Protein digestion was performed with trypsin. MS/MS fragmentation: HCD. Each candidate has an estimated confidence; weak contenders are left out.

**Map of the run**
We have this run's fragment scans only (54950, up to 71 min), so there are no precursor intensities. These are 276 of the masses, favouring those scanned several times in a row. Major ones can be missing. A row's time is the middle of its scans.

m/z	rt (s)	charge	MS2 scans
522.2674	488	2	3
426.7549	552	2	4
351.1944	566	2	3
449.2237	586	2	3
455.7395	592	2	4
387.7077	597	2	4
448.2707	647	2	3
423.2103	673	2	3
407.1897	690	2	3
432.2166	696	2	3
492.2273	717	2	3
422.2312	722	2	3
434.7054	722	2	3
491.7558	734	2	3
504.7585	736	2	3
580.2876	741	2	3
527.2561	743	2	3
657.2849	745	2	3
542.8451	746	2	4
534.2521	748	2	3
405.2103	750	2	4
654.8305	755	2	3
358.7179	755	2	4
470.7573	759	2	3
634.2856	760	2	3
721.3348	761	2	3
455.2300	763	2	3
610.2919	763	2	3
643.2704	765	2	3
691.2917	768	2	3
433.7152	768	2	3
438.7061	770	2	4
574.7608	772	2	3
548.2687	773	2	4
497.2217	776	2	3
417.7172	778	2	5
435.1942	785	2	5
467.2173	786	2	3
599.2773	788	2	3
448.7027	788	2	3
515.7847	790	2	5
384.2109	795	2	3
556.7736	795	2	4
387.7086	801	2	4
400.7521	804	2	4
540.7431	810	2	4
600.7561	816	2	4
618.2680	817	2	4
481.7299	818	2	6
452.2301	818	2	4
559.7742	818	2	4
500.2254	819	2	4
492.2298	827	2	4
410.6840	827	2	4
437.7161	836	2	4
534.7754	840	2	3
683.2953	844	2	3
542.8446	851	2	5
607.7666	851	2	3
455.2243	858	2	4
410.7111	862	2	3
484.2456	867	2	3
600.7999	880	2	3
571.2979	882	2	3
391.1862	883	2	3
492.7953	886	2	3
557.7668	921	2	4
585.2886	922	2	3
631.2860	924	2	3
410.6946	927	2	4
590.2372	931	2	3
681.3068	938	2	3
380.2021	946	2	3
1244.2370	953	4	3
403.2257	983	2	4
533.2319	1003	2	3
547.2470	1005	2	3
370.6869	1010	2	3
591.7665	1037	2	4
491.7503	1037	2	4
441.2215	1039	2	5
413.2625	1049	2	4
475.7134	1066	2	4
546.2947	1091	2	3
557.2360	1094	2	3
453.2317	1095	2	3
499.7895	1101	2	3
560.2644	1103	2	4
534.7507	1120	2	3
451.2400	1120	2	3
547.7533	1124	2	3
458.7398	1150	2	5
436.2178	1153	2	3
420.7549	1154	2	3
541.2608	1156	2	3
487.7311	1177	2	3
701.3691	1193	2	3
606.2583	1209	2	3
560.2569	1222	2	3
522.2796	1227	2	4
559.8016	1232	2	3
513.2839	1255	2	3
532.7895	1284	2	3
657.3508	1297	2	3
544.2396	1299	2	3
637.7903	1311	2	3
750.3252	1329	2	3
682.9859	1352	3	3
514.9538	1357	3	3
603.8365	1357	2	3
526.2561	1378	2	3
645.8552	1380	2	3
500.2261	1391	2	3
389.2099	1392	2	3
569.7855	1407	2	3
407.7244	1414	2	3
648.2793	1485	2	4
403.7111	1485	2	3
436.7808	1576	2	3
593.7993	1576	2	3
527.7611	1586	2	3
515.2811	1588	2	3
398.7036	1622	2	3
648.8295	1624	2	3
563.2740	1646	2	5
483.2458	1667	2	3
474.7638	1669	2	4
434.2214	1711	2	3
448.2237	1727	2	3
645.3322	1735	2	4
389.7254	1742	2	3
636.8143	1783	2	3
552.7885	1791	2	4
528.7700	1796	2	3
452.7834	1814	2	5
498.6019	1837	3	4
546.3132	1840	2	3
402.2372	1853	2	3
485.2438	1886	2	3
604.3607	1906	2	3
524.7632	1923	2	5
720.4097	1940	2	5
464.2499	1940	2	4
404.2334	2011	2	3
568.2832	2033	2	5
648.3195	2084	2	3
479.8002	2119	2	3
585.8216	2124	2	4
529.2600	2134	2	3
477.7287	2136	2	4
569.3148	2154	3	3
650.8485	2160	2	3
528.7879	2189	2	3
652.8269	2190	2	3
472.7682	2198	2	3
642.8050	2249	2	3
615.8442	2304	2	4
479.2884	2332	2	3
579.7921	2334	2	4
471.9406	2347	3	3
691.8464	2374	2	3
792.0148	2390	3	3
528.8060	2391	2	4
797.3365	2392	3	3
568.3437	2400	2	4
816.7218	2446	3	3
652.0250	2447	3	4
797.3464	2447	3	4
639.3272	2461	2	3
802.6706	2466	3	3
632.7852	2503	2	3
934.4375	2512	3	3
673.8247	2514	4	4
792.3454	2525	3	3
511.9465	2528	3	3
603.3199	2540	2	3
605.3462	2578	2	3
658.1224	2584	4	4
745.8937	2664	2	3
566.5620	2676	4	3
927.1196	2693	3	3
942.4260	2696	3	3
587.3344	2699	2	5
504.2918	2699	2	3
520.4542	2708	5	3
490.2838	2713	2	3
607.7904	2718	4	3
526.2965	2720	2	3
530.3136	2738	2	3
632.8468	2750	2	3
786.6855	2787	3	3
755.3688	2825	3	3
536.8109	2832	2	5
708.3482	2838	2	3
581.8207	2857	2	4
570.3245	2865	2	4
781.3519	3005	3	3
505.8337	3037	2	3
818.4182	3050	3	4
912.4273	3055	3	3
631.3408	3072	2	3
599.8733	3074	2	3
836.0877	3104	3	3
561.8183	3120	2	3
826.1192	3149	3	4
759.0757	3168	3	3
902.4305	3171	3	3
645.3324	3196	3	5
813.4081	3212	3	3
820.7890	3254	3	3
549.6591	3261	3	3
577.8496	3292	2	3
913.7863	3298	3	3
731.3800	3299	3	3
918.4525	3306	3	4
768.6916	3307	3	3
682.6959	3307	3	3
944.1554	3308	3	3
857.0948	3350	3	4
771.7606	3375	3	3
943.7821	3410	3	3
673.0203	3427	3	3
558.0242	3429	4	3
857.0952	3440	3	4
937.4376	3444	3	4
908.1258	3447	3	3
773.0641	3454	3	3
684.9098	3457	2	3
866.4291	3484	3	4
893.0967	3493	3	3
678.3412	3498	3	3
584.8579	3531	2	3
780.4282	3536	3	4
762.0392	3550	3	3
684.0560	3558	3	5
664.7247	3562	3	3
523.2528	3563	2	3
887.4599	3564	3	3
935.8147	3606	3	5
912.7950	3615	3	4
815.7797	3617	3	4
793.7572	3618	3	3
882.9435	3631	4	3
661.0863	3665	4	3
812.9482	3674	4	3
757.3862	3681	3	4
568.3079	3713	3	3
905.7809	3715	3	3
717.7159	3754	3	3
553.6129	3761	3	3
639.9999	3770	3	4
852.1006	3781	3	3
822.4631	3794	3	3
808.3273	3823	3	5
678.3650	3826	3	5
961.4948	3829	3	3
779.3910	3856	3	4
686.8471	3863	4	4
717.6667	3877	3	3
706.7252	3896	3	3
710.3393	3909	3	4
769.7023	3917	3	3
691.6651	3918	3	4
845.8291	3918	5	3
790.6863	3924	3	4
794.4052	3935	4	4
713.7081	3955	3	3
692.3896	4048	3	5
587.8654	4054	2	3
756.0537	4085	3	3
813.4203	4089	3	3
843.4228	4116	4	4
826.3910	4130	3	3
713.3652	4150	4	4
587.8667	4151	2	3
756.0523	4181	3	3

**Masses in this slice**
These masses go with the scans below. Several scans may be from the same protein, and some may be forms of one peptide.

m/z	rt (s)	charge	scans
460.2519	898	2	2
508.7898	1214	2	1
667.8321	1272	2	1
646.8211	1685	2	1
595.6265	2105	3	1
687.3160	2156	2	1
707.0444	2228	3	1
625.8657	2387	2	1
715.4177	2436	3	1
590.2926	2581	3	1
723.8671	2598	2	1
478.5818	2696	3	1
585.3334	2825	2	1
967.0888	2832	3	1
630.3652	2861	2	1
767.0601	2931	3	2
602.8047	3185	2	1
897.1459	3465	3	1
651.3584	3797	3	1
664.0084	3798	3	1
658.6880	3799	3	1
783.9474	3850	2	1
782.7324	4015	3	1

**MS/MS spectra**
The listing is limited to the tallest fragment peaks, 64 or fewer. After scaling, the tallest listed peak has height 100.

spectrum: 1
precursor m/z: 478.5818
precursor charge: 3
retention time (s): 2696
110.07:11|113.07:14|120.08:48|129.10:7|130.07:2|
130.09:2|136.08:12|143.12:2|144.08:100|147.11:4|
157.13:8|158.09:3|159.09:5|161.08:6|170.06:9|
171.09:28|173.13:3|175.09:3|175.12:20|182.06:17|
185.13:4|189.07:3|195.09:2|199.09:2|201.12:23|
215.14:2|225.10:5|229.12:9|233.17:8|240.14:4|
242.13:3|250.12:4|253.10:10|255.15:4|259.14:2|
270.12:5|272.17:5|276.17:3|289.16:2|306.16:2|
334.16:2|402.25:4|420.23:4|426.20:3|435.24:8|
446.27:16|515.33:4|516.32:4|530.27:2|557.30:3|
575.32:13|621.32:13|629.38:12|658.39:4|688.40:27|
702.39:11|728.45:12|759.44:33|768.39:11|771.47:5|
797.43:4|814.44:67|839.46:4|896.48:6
What it could be: {"LFNYGHWEVLR": "confident"}
Peak labels:
110.07: imm. H
120.08: imm. F
136.08: imm. Y
158.09: y1-NH3
159.09: imm. W
175.12: y1
233.17: a2
420.23: y6++
516.32: y4
530.27: y8++
702.39: y5
839.46: y6
896.48: y7

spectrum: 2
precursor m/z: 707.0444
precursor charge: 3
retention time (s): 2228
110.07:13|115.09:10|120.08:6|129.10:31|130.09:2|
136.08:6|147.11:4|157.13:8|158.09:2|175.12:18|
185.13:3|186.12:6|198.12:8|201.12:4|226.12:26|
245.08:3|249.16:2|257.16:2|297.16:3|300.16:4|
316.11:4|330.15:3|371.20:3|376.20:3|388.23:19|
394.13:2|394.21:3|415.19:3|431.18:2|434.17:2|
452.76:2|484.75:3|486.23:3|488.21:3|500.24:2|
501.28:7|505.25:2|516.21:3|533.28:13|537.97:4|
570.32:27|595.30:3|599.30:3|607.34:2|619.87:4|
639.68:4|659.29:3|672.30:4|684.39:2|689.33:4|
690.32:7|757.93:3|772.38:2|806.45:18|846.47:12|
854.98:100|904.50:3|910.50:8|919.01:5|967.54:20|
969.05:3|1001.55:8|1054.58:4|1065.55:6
What it could be: {"ALDEAVIVKDPPVIHEAM(ox)R": "confident"}
Peak labels:
110.07: imm. H
157.13: a2
158.09: y1-NH3
175.12: y1
185.13: b2
300.16: b3
316.11: int DEA
330.15: y5++
415.19: int DEAV
452.76: y8-CH4SO++
484.75: y8++
500.24: b5
501.28: y9-CH4SO++
533.28: y9++
595.30: y5-CH4SO
599.30: b6
659.29: y5
772.38: y6
854.98: b16-H2O++
904.50: y8-CH4SO
910.50: y16++
1001.55: y9-CH4SO
1054.58: b10
1065.55: y9

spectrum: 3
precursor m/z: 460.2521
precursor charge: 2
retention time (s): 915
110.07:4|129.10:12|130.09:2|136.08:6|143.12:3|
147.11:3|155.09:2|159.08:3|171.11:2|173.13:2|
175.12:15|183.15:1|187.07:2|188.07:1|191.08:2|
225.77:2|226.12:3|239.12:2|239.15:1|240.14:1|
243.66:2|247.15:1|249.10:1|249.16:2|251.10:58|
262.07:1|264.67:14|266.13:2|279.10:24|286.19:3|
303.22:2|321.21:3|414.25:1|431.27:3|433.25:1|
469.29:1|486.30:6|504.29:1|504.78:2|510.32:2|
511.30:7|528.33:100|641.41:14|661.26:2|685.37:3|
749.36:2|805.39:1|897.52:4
What it could be: {"DYIPQKR": "confident"}
Peak labels:
136.08: imm. Y
175.12: y1
226.12: int PQ
251.10: a2
264.67: y4++
279.10: b2
286.19: y2-NH3
303.22: y2
321.21: y5++
414.25: y3-NH3
431.27: y3
510.32: y4-H2O
511.30: y4-NH3
528.33: y4
641.41: y5

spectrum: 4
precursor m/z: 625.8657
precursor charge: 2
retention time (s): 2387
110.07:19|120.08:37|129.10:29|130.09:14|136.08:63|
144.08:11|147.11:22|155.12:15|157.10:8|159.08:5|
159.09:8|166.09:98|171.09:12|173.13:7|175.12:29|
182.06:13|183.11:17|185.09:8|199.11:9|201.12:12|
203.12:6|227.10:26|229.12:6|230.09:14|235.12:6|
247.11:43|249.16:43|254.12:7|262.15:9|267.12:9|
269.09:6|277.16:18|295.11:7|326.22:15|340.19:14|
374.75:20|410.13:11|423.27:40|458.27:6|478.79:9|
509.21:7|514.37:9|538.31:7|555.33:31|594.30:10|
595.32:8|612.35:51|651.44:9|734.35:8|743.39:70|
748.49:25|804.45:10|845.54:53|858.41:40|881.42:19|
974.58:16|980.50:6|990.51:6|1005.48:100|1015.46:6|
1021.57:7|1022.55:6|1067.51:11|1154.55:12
What it could be: {"YLEPPHIILR": "confident"}
Peak labels:
110.07: imm. H
136.08: imm. Y
175.12: y1
249.16: a2
277.16: b2
326.22: y5++
340.19: int LEP
374.75: y6++
423.27: y7++
478.79: y8-H2O++
514.37: y4
651.44: y5
748.49: y6
845.54: y7
974.58: y8
Likely co-fragmented peptide: VM(ox)FDMGPPVSR/2 at m/z 626.30, with b2 247.11, y2 262.15, y4 458.27, b4 509.21, y5 555.33, y6 612.35, y7 743.39, y8 858.41, y9 1005.48

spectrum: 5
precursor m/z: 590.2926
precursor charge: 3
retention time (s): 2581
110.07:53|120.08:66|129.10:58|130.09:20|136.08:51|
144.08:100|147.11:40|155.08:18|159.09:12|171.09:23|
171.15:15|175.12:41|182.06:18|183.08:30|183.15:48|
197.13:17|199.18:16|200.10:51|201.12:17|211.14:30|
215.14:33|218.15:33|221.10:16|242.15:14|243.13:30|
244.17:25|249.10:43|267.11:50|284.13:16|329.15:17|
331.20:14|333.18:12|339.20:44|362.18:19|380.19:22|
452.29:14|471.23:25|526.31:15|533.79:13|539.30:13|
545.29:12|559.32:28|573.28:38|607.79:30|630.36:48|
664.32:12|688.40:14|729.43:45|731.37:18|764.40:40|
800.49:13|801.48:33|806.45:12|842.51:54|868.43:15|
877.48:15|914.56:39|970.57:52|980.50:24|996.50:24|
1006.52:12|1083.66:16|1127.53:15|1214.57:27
What it could be: {"AQELISMGAHWVDSPK": "confident"}
Peak labels:
110.07: imm. H
129.10: y1-H2O
130.09: y1-NH3
147.11: y1
159.09: imm. W
183.08: b2-NH3
200.10: b2
244.17: y2
329.15: b3
331.20: y3
545.29: y5
607.79: y11++
664.32: y12++
731.37: y6
868.43: y7
996.50: y9
1127.53: y10
1214.57: y11
Likely co-fragmented peptide: EHLLELLDAK/2 at m/z 590.83, with y2 218.15, b2 267.11, y3 333.18, b3 380.19, y7 801.48, y8 914.56

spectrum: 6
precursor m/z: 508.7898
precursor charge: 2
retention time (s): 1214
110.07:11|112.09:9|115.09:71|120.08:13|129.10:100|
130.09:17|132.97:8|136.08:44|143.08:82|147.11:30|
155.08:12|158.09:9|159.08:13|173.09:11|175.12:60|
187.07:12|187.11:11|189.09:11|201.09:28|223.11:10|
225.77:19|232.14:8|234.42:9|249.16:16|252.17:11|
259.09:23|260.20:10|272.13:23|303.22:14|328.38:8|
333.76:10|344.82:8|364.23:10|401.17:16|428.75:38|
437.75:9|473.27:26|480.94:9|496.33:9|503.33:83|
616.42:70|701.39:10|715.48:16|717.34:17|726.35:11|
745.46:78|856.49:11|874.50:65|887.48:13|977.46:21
What it could be: {"AAEEISLKR": "confident"}
Peak labels:
112.09: imm. R-NH3
115.09: a2
143.08: b2
158.09: y1-NH3
173.09: int AE-CO
175.12: y1
201.09: int AE
252.17: y4++
259.09: int EE
272.13: b3
303.22: y2
364.23: y6-H2O++
401.17: b4
428.75: y7-H2O++
437.75: y7++
473.27: y8++
503.33: y4
616.42: y5
745.46: y6
856.49: y7-H2O
874.50: y7

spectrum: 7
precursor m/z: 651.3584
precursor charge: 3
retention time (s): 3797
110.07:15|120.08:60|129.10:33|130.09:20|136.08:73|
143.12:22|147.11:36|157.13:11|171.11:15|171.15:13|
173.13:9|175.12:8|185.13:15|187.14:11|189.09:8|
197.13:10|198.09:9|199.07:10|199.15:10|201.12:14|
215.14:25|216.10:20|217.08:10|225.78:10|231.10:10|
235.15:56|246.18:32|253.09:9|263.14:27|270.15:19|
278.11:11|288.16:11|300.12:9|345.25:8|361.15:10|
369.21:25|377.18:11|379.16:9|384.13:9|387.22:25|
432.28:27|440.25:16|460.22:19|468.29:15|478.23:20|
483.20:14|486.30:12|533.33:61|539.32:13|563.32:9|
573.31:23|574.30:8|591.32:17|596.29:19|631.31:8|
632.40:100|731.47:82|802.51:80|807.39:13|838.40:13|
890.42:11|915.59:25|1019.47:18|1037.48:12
What it could be: {"VYNTLTDTELAVVTSVVK": "confident"}
Peak labels:
129.10: y1-H2O
130.09: y1-NH3
136.08: imm. Y
143.12: int AV-CO
147.11: y1
157.13: int LA-CO
171.11: int AV
171.15: int VV-CO
173.13: y3++
185.13: int LA
187.14: int TL-CO
189.09: int TS
197.13: int TL-H2O
198.09: int NT-H2O
199.07: int TD-H2O
199.15: int VV
201.12: int VT
215.14: int TL
216.10: int NT
217.08: int TD
231.10: int TE
235.15: a2
246.18: y2
263.14: b2
270.15: int VTS-H2O
278.11: int YN
288.16: int VTS
345.25: y3
361.15: int YNT-H2O
377.18: b3
379.16: int YNT
387.22: int VVTS
432.28: y4
460.22: b4-H2O
478.23: b4
533.33: y5
563.32: a5
573.31: b5-H2O
591.32: b5
632.40: y6
731.47: y7
802.51: y8
807.39: b7
890.42: b8-H2O
915.59: y9
1019.47: b9-H2O
1037.48: b9

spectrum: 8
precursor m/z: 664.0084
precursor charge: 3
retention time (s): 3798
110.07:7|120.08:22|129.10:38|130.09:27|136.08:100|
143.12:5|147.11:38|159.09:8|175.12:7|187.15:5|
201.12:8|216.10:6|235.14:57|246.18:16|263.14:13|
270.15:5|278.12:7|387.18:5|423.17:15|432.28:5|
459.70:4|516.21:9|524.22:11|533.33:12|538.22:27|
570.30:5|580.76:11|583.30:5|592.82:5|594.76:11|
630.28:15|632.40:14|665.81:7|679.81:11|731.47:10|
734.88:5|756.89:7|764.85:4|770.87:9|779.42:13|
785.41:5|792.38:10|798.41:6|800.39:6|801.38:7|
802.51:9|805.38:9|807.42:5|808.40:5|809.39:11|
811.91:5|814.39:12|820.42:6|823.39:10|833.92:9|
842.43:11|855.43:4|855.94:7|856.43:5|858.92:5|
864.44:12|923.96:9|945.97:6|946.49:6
Against scan 7, this peptide measures about 37.95 Da heavier. The peaks in common include scan 7's b2, y1, y2, y4, y5, y6, y7 and y8.
What it could be: {"VYNTLTDTELAVVTSVVK plus a potassium ion in place of a proton (+37.956 Da), site not determined": "fairly confident"}
Peak labels:
129.10: y1-H2O
130.09: y1-NH3
136.08: imm. Y
147.11: y1
201.12: int VT
216.10: int NT
235.14: a2
246.18: y2
263.14: b2
278.12: int YN
432.28: y4
533.33: y5
632.40: y6
731.47: y7
756.89: y14++
798.41: y15-H2O++
802.51: y8
807.42: y15++
855.43: y16-H2O++
855.94: y16-NH3++
864.44: y16++
945.97: y17++

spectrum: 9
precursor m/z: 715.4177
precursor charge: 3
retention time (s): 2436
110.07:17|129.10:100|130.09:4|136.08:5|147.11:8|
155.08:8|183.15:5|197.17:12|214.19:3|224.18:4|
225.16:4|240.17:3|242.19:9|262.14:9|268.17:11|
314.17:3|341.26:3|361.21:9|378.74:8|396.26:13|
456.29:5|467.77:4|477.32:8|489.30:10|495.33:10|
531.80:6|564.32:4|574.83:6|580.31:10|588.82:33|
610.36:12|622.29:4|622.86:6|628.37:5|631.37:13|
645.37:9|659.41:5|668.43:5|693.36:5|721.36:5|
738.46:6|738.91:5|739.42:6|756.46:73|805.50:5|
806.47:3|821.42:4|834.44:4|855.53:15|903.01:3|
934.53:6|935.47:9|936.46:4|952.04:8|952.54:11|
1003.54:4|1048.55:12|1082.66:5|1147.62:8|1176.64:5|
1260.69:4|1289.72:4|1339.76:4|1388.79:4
What it could be: {"KIVDVLHEQNIVPGIKVDK": "confident"}
Peak labels:
110.07: imm. H
129.10: y1-H2O
130.09: y1-NH3
147.11: y1
155.08: int PG
214.19: a2
224.18: b2-H2O
225.16: b2-NH3
242.19: b2
262.14: y2
268.17: int PGI
314.17: int VDV
341.26: b3
361.21: y3
378.74: y7++
396.26: int PGIK
456.29: b4
467.77: b8++
489.30: y4
495.33: int PGIKV
531.80: b9++
580.31: b10-NH3++
588.82: b10++
610.36: int PGIKVD
645.37: b11++
659.41: y6
668.43: b6
738.46: y7-H2O
738.91: y13++
756.46: y7
805.50: b7
855.53: y8
934.53: b8
952.04: y17++
952.54: y17++ isotope
1082.66: y10
1176.64: b10
1289.72: b11
1339.76: y12
1388.79: b12

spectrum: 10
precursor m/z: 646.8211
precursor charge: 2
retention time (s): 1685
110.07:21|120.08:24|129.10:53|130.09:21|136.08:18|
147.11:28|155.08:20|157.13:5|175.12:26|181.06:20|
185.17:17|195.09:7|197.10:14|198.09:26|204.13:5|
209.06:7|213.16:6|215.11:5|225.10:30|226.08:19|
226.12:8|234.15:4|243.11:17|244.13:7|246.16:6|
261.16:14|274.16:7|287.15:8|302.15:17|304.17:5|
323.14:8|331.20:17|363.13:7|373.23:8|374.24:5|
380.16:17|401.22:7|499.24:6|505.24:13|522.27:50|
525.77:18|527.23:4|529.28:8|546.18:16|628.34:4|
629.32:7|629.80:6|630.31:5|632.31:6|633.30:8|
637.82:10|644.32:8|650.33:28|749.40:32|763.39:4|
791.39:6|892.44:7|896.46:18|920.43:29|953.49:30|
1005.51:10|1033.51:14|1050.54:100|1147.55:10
What it could be: {"QNPGFVQPSYR": "confident"}
Peak labels:
120.08: imm. F
136.08: imm. Y
155.08: int PG
175.12: y1
215.11: a2
225.10: b2-H2O
226.08: b2-NH3
243.11: b2
302.15: int PGF
323.14: b3-NH3
380.16: b4-NH3
401.22: int PGFV
505.24: y4-NH3
522.27: y4
525.77: y9++
527.23: b5-NH3
529.28: int PGFVQ
632.31: y5-H2O
633.30: y5-NH3
637.82: precursor-H2O++
650.33: y5
749.40: y6
896.46: y7
953.49: y8
1033.51: y9-NH3
1050.54: y9
1147.55: y10-NH3

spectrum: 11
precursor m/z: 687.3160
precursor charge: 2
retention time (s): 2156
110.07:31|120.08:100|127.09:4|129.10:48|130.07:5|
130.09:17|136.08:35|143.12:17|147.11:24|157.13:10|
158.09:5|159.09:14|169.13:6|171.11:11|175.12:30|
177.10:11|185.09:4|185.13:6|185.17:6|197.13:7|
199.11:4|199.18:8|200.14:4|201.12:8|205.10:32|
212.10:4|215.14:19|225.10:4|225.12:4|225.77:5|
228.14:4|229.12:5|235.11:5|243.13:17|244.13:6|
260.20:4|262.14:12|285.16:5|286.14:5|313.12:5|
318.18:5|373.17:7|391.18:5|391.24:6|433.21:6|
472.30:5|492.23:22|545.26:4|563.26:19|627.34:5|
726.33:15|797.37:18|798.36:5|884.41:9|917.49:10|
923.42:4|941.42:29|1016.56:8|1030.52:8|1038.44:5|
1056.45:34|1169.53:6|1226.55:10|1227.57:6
What it could be: {"FGLDGSAYATEDK": "confident"}
Peak labels:
120.08: imm. F
129.10: y1-H2O
130.09: y1-NH3
136.08: imm. Y
143.12: int GL-CO
147.11: y1
171.11: int GL
177.10: a2
201.12: int LD-CO
205.10: b2
229.12: int LD
244.13: y2-H2O
262.14: y2
318.18: b3
373.17: y3-H2O
391.18: y3
433.21: b4
492.23: y4
545.26: y5-H2O
563.26: y5
726.33: y6
797.37: y7
884.41: y8
923.42: y9-H2O
941.42: y9
1038.44: y10-H2O
1056.45: y10
1169.53: y11
1226.55: y12

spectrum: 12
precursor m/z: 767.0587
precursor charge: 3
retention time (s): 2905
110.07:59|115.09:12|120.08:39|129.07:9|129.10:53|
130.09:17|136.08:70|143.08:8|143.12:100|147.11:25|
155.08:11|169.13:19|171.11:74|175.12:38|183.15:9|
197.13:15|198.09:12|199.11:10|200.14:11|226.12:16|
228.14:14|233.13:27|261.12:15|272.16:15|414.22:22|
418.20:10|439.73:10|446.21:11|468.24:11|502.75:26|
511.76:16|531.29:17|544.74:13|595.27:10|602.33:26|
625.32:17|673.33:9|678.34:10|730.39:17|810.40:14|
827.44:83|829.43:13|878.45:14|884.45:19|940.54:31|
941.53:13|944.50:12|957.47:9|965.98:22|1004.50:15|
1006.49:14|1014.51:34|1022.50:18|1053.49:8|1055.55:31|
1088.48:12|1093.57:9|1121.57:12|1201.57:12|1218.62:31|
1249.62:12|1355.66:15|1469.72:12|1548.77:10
What it could be: {"GITPYANLNHYDLPQALQDR": "fairly confident"}
Peak labels:
110.07: imm. H
136.08: imm. Y
143.12: a2
171.11: b2
175.12: y1
199.11: int TP
200.14: int NL-CO
226.12: int PQ
228.14: int NL
233.13: int PY-CO
261.12: int PY
272.16: b3
414.22: y7++
418.20: y3
446.21: int PYAN
531.29: y4
602.33: y5
678.34: y11++
730.39: y6
827.44: y7
884.45: y15++
957.47: y16-NH3++
965.98: y16++
1014.51: y17++
1055.55: y9
1121.57: y19++
1218.62: y10
1469.72: y12

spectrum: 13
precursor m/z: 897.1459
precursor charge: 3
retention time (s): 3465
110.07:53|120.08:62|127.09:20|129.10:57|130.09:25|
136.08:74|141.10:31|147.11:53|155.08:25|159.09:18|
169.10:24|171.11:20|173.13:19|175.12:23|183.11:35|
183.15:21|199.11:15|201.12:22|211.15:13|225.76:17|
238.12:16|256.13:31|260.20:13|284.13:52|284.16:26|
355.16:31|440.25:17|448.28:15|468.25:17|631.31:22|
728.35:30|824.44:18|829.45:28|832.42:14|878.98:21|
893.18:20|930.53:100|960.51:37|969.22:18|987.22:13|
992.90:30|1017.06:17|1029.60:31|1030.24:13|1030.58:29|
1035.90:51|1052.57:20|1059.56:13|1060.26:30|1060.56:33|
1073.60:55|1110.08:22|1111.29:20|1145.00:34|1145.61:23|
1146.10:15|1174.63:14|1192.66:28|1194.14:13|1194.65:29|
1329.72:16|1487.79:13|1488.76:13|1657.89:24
What it could be: {"ISTPADALYVGLGTHYVPSANLSTLK isolated at M+1": "confident"}
Peak labels:
110.07: imm. H
129.10: y1-H2O
130.09: y1-NH3
136.08: imm. Y
141.10: int PA-CO
147.11: y1
169.10: int PA
171.11: int GL
173.13: a2
183.11: b2-H2O
199.11: int TP
201.12: b2
238.12: int PSA-H2O
256.13: int PSA
260.20: y2
284.13: int PAD
284.16: b3-H2O
355.16: int PADA
448.28: y4
468.25: int PADAL
631.31: int PADALY
829.45: y16++
878.98: y17++
930.53: y9
960.51: y18++
1017.06: y19++
1029.60: y10
1052.57: y20++
1110.08: y21++
1145.61: y22++
1192.66: y11
1194.14: y23++
1194.65: y23++ isotope
1329.72: y12
1487.79: y14
1657.89: y16

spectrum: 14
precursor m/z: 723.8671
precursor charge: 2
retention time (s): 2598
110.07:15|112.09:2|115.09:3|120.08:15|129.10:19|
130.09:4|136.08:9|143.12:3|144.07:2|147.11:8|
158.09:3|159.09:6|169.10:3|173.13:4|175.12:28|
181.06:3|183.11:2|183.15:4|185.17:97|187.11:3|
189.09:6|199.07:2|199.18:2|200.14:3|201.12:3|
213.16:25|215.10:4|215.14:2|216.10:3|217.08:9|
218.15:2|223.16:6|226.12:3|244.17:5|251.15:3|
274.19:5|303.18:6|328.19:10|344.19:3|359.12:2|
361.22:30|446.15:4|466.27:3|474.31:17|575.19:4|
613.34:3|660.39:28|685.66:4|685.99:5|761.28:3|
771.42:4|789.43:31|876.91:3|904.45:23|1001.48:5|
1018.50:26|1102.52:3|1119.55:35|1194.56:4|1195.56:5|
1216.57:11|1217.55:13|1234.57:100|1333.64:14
What it could be: {"IVDTNDEWISVR": "confident"}
Peak labels:
112.09: imm. R-NH3
158.09: y1-NH3
159.09: imm. W
169.10: int SV-H2O
173.13: int IS-CO
175.12: y1
183.11: int IS-H2O
185.17: a2
187.11: int SV
189.09: int DT-CO
199.07: int DT-H2O
201.12: int IS
213.16: b2
215.10: int VD
216.10: int TN
217.08: int DT
274.19: y2
328.19: b3
344.19: y3-NH3
359.12: int NDE
361.22: y3
446.15: int DTND
474.31: y4
660.39: y5
771.42: y6-H2O
789.43: y6
904.45: y7
1001.48: y8-NH3
1018.50: y8
1102.52: y9-NH3
1119.55: y9
1216.57: y10-H2O
1217.55: y10-NH3
1234.57: y10
1333.64: y11

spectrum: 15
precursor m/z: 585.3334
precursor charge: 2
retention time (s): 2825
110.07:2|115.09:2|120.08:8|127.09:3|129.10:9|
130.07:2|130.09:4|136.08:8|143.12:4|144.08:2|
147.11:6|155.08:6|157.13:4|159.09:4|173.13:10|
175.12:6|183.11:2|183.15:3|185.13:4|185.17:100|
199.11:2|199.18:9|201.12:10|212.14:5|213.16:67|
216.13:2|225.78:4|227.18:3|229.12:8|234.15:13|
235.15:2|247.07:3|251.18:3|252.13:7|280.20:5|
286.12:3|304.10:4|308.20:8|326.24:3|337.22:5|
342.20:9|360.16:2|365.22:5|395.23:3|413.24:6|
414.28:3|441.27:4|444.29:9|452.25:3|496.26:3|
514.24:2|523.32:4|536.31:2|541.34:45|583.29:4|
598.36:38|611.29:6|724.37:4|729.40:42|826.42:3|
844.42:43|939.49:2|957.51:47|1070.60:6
What it could be: {"VLLDMGPPISK": "confident"}
Peak labels:
127.09: int GP-CO
129.10: y1-H2O
130.09: y1-NH3
147.11: y1
155.08: int GP
173.13: int IS-CO
183.11: int IS-H2O
185.17: a2
199.18: int LL-CO
201.12: int IS
213.16: b2
216.13: y2-H2O
227.18: int LL
229.12: int LD
234.15: y2
235.15: y2 isotope
247.07: int DM
252.13: int GPP
286.12: int MGP
304.10: int DMG
308.20: int PPI
326.24: b3
342.20: int LLD
360.16: int LDM
365.22: int GPPI
395.23: int PPIS
441.27: b4
444.29: y4
523.32: y5-H2O
541.34: y5
598.36: y6
729.40: y7
826.42: y8-H2O
844.42: y8
957.51: y9
1070.60: y10

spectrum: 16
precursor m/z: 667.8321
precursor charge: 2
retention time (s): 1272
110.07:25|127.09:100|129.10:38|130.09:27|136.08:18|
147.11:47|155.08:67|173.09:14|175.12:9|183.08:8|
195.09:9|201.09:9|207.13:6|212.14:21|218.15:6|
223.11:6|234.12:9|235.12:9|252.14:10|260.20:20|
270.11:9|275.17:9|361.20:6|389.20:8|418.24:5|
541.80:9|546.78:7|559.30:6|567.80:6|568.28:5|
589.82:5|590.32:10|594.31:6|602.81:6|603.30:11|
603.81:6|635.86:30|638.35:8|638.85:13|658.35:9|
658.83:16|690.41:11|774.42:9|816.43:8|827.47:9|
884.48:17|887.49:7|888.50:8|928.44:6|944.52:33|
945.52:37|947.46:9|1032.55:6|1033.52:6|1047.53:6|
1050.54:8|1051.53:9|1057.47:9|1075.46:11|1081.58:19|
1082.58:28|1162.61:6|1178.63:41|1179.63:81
What it could be: {"EASYGHSTLEIK": "confident"}
Peak labels:
110.07: imm. H
129.10: y1-H2O
130.09: y1-NH3
136.08: imm. Y
147.11: y1
173.09: a2
183.08: b2-H2O
201.09: b2
260.20: y2
270.11: b3-H2O
567.80: y10++
594.31: y11-H2O++
603.30: y11++
658.83: precursor-H2O++
690.41: y6
827.47: y7
884.48: y8
1047.53: y9
1057.47: b10-H2O
1075.46: b10

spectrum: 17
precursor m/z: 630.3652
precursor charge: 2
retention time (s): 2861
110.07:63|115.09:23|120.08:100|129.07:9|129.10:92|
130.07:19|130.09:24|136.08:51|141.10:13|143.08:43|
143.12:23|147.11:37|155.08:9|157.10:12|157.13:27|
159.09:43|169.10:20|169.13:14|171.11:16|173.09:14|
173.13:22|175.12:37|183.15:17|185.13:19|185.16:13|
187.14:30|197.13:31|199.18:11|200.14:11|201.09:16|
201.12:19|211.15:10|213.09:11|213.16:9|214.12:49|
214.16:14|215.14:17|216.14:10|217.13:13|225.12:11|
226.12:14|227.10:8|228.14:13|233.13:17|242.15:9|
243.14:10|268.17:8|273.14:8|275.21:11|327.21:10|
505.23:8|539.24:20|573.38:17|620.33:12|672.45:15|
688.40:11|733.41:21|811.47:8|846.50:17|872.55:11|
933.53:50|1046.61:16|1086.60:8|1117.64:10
What it could be: {"AAALSLLEESKK": "confident"}
Peak labels:
115.09: a2
129.10: y1-H2O
130.09: y1-NH3
143.08: b2
147.11: y1
214.12: b3
275.21: y2
327.21: b4
620.33: y5
733.41: y6
846.50: y7
933.53: y8
1046.61: y9
1117.64: y10

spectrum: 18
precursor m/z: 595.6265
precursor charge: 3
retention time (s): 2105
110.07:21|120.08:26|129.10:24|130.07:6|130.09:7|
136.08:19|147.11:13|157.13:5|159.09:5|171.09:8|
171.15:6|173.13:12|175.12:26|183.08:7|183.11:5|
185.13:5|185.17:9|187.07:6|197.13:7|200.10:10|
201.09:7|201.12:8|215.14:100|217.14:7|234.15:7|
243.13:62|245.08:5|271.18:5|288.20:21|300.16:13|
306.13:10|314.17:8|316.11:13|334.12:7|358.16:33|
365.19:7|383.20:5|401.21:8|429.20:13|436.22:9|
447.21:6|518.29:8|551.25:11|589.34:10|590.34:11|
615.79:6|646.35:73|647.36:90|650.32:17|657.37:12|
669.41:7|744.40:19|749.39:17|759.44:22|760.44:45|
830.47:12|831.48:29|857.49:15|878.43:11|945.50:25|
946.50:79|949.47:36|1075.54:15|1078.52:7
Against scan 5, this peptide measures about 16.00 Da heavier. Shared peaks include that scan's b2 and y1. Moved by the same mass, divided by the ion's charge: scan 5's y11++ to 615.79.
What it could be: {"AQELISM(ox)GAHWVDSPK": "tentative"}
Peak labels:
110.07: imm. H
129.10: y1-H2O
130.09: y1-NH3
147.11: y1
159.09: imm. W
183.08: b2-NH3
200.10: b2
314.17: y3-NH3
429.20: y4-NH3
615.79: y11++

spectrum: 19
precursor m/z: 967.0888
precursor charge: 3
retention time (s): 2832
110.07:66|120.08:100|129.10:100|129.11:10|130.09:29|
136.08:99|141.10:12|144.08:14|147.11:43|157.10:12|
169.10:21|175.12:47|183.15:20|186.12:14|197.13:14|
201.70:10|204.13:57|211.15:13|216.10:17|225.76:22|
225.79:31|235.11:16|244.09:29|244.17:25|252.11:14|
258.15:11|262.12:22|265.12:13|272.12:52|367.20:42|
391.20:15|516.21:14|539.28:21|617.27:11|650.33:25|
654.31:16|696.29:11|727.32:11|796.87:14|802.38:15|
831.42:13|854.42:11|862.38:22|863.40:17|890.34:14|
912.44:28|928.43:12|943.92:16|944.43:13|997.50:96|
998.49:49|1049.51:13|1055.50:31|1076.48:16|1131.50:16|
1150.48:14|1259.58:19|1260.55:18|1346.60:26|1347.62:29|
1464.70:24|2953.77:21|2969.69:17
What it could be: {"VGDFNESTYYMEGNTGHPVFDTAYGK": "fairly confident"}
Peak labels:
110.07: imm. H
120.08: imm. F
129.10: a2
130.09: y1-NH3
136.08: imm. Y
147.11: y1
157.10: b2
186.12: y2-H2O
197.13: int PV
204.13: y2
216.10: int NT
235.11: int AY
244.09: int NE
262.12: int FN
265.12: int TY
272.12: b3
367.20: y3
516.21: b5-NH3
539.28: y5
654.31: y6
796.87: y15++
862.38: y16++
943.92: y17++
997.50: y9

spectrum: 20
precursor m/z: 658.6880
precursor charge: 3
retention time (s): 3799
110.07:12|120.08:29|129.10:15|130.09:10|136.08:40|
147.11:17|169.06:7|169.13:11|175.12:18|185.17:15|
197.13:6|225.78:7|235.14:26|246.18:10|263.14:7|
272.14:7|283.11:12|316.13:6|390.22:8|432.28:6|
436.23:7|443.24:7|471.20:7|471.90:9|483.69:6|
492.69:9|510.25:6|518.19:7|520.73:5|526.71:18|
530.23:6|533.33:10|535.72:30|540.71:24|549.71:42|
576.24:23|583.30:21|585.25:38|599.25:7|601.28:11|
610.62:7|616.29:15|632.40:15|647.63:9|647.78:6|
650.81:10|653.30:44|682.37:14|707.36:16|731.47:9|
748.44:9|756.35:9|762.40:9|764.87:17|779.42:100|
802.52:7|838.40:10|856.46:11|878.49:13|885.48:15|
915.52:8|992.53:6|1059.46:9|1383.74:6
Relative to scan 7, the neutral mass is about 21.99 Da heavier. Recurring here: that scan's b2, y1, y2, y4, y5, y6 and y7. Shifted by that mass: that scan's b9 to 1059.46.
What it could be: {"VYNTLTDTELAVVTSVVK, carrying a sodium ion in place of a proton (+21.982 Da) at an undetermined site": "leaning"}
Peak labels:
129.10: y1-H2O
130.09: y1-NH3
136.08: imm. Y
147.11: y1
235.14: a2
246.18: y2
263.14: b2
432.28: y4
533.33: y5
632.40: y6
731.47: y7
856.46: y16++
1059.46: b9
1383.74: y13

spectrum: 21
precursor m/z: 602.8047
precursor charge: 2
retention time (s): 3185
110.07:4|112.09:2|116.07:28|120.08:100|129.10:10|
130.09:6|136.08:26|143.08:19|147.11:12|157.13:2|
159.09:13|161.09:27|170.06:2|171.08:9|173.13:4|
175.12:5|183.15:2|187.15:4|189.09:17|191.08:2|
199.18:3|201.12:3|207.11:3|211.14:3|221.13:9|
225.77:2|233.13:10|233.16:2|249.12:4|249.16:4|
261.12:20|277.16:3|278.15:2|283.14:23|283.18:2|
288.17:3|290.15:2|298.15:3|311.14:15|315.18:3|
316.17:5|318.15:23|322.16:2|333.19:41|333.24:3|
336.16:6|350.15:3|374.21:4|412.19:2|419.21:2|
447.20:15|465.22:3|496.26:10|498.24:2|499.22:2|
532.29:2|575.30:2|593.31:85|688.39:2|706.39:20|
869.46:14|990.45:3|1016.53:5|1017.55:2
What it could be: {"STFYIPYWK": "confident"}
Peak labels:
120.08: imm. F
129.10: y1-H2O
130.09: y1-NH3
136.08: imm. Y
147.11: y1
159.09: imm. W
161.09: a2
171.08: b2-H2O
183.15: int IP-CO
189.09: b2
211.14: int IP
221.13: int TF-CO
233.13: int PY-CO
249.12: int TF
249.16: int YI-CO
261.12: int PY
277.16: int YI
283.14: int FY-CO
311.14: int FY
315.18: y2-H2O
316.17: y2-NH3
318.15: b3-H2O
322.16: int YW-CO
333.19: y2
336.16: b3
350.15: int YW
374.21: int YIP
412.19: int TFY
447.20: int PYW
496.26: y3
499.22: b4
575.30: y4-H2O
593.31: y4
706.39: y5
869.46: y6
1016.53: y7

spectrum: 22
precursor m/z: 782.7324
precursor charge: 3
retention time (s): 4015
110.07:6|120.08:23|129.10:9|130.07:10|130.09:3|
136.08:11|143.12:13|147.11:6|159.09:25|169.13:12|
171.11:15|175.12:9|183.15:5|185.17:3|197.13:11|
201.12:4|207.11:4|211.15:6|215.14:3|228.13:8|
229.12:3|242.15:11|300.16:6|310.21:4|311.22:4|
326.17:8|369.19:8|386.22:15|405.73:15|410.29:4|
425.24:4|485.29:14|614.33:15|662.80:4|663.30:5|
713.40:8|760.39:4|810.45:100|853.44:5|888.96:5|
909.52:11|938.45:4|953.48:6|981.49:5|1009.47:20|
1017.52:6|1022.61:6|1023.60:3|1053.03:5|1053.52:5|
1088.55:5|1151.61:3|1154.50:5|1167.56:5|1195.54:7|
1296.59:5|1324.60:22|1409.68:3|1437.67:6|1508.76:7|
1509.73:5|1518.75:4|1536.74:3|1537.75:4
What it could be: {"GIAAQEAGAFAWEIVPVEVPGGR plus a sodium ion in place of a proton (+21.982 Da), site not determined": "fairly confident"}
Peak labels:
120.08: imm. F
143.12: a2
159.09: imm. W
169.13: int VP-CO
171.11: b2
175.12: y1
197.13: int VP
201.12: int VE-CO
229.12: int VE
242.15: b3
310.21: int IVP
326.17: int PVE
369.19: y4-NH3
386.22: y4
405.73: y8++
425.24: int VPVE
485.29: y5
614.33: y6
663.30: b7
713.40: y7
810.45: y8
909.52: y9
938.45: b10
953.48: y18++
1009.47: b11
1017.52: y19++
1022.61: y10
1053.03: y20++
1088.55: y21++
1167.56: a12
1195.54: b12
1324.60: b13
1409.68: a14
1437.67: b14
1508.76: a15
1518.75: b15-H2O
1536.74: b15
1537.75: b15 isotope

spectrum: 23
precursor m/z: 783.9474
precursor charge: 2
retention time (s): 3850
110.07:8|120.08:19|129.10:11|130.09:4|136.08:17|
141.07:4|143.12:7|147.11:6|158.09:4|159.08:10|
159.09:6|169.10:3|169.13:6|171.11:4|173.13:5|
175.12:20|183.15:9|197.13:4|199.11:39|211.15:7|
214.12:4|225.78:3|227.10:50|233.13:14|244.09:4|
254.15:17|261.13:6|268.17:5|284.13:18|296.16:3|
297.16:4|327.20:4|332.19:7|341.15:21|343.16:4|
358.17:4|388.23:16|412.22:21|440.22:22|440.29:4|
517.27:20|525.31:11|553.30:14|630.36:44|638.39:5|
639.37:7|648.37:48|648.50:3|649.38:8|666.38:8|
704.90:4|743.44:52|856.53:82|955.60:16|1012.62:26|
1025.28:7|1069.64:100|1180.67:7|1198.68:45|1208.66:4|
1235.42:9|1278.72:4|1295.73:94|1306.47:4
What it could be: {"ASLPEGGVLLLENVR": "confident"}
Peak labels:
141.07: b2-H2O
158.09: y1-NH3
159.08: b2
175.12: y1
183.15: int LP-CO
199.11: int PE-CO
211.15: int LP
214.12: int NV
227.10: int PE
244.09: int EN
254.15: b3-H2O
284.13: int PEG
327.20: int GGVL
341.15: int PEGG
343.16: int ENV
388.23: y3
440.22: int PEGGV
517.27: y4
553.30: int PEGGVL
630.36: y5
639.37: y12-H2O++
648.37: y12++
743.44: y6
856.53: y7
955.60: y8
1012.62: y9
1069.64: y10
1180.67: y11-H2O
1198.68: y11
1295.73: y12

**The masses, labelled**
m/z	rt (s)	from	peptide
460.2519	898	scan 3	DYIPQKR
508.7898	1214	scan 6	AAEEISLKR
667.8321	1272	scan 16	EASYGHSTLEIK
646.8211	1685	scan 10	QNPGFVQPSYR
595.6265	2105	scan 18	AQELISM(ox)GAHWVDSPK (uncertain)
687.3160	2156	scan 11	FGLDGSAYATEDK
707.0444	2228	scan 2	ALDEAVIVKDPPVIHEAM(ox)R
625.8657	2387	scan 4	YLEPPHIILR
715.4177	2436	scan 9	KIVDVLHEQNIVPGIKVDK
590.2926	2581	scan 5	AQELISMGAHWVDSPK
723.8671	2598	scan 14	IVDTNDEWISVR
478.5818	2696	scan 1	LFNYGHWEVLR
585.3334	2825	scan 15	VLLDMGPPISK
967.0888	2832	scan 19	VGDFNESTYYMEGNTGHPVFDTAYGK
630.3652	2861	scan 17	AAALSLLEESKK
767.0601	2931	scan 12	GITPYANLNHYDLPQALQDR
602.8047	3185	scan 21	STFYIPYWK
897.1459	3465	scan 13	ISTPADALYVGLGTHYVPSANLSTLK isolated at M+1
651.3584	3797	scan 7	VYNTLTDTELAVVTSVVK
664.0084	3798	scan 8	VYNTLTDTELAVVTSVVK plus a potassium ion in place of a proton (+37.956 Da), site not determined
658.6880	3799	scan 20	VYNTLTDTELAVVTSVVK with a sodium ion in place of a proton (+21.982 Da); the site is not settled (uncertain)
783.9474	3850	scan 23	ASLPEGGVLLLENVR
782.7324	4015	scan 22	GIAAQEAGAFAWEIVPVEVPGGR and a sodium ion in place of a proton (+21.982 Da), position not fixed by the fragments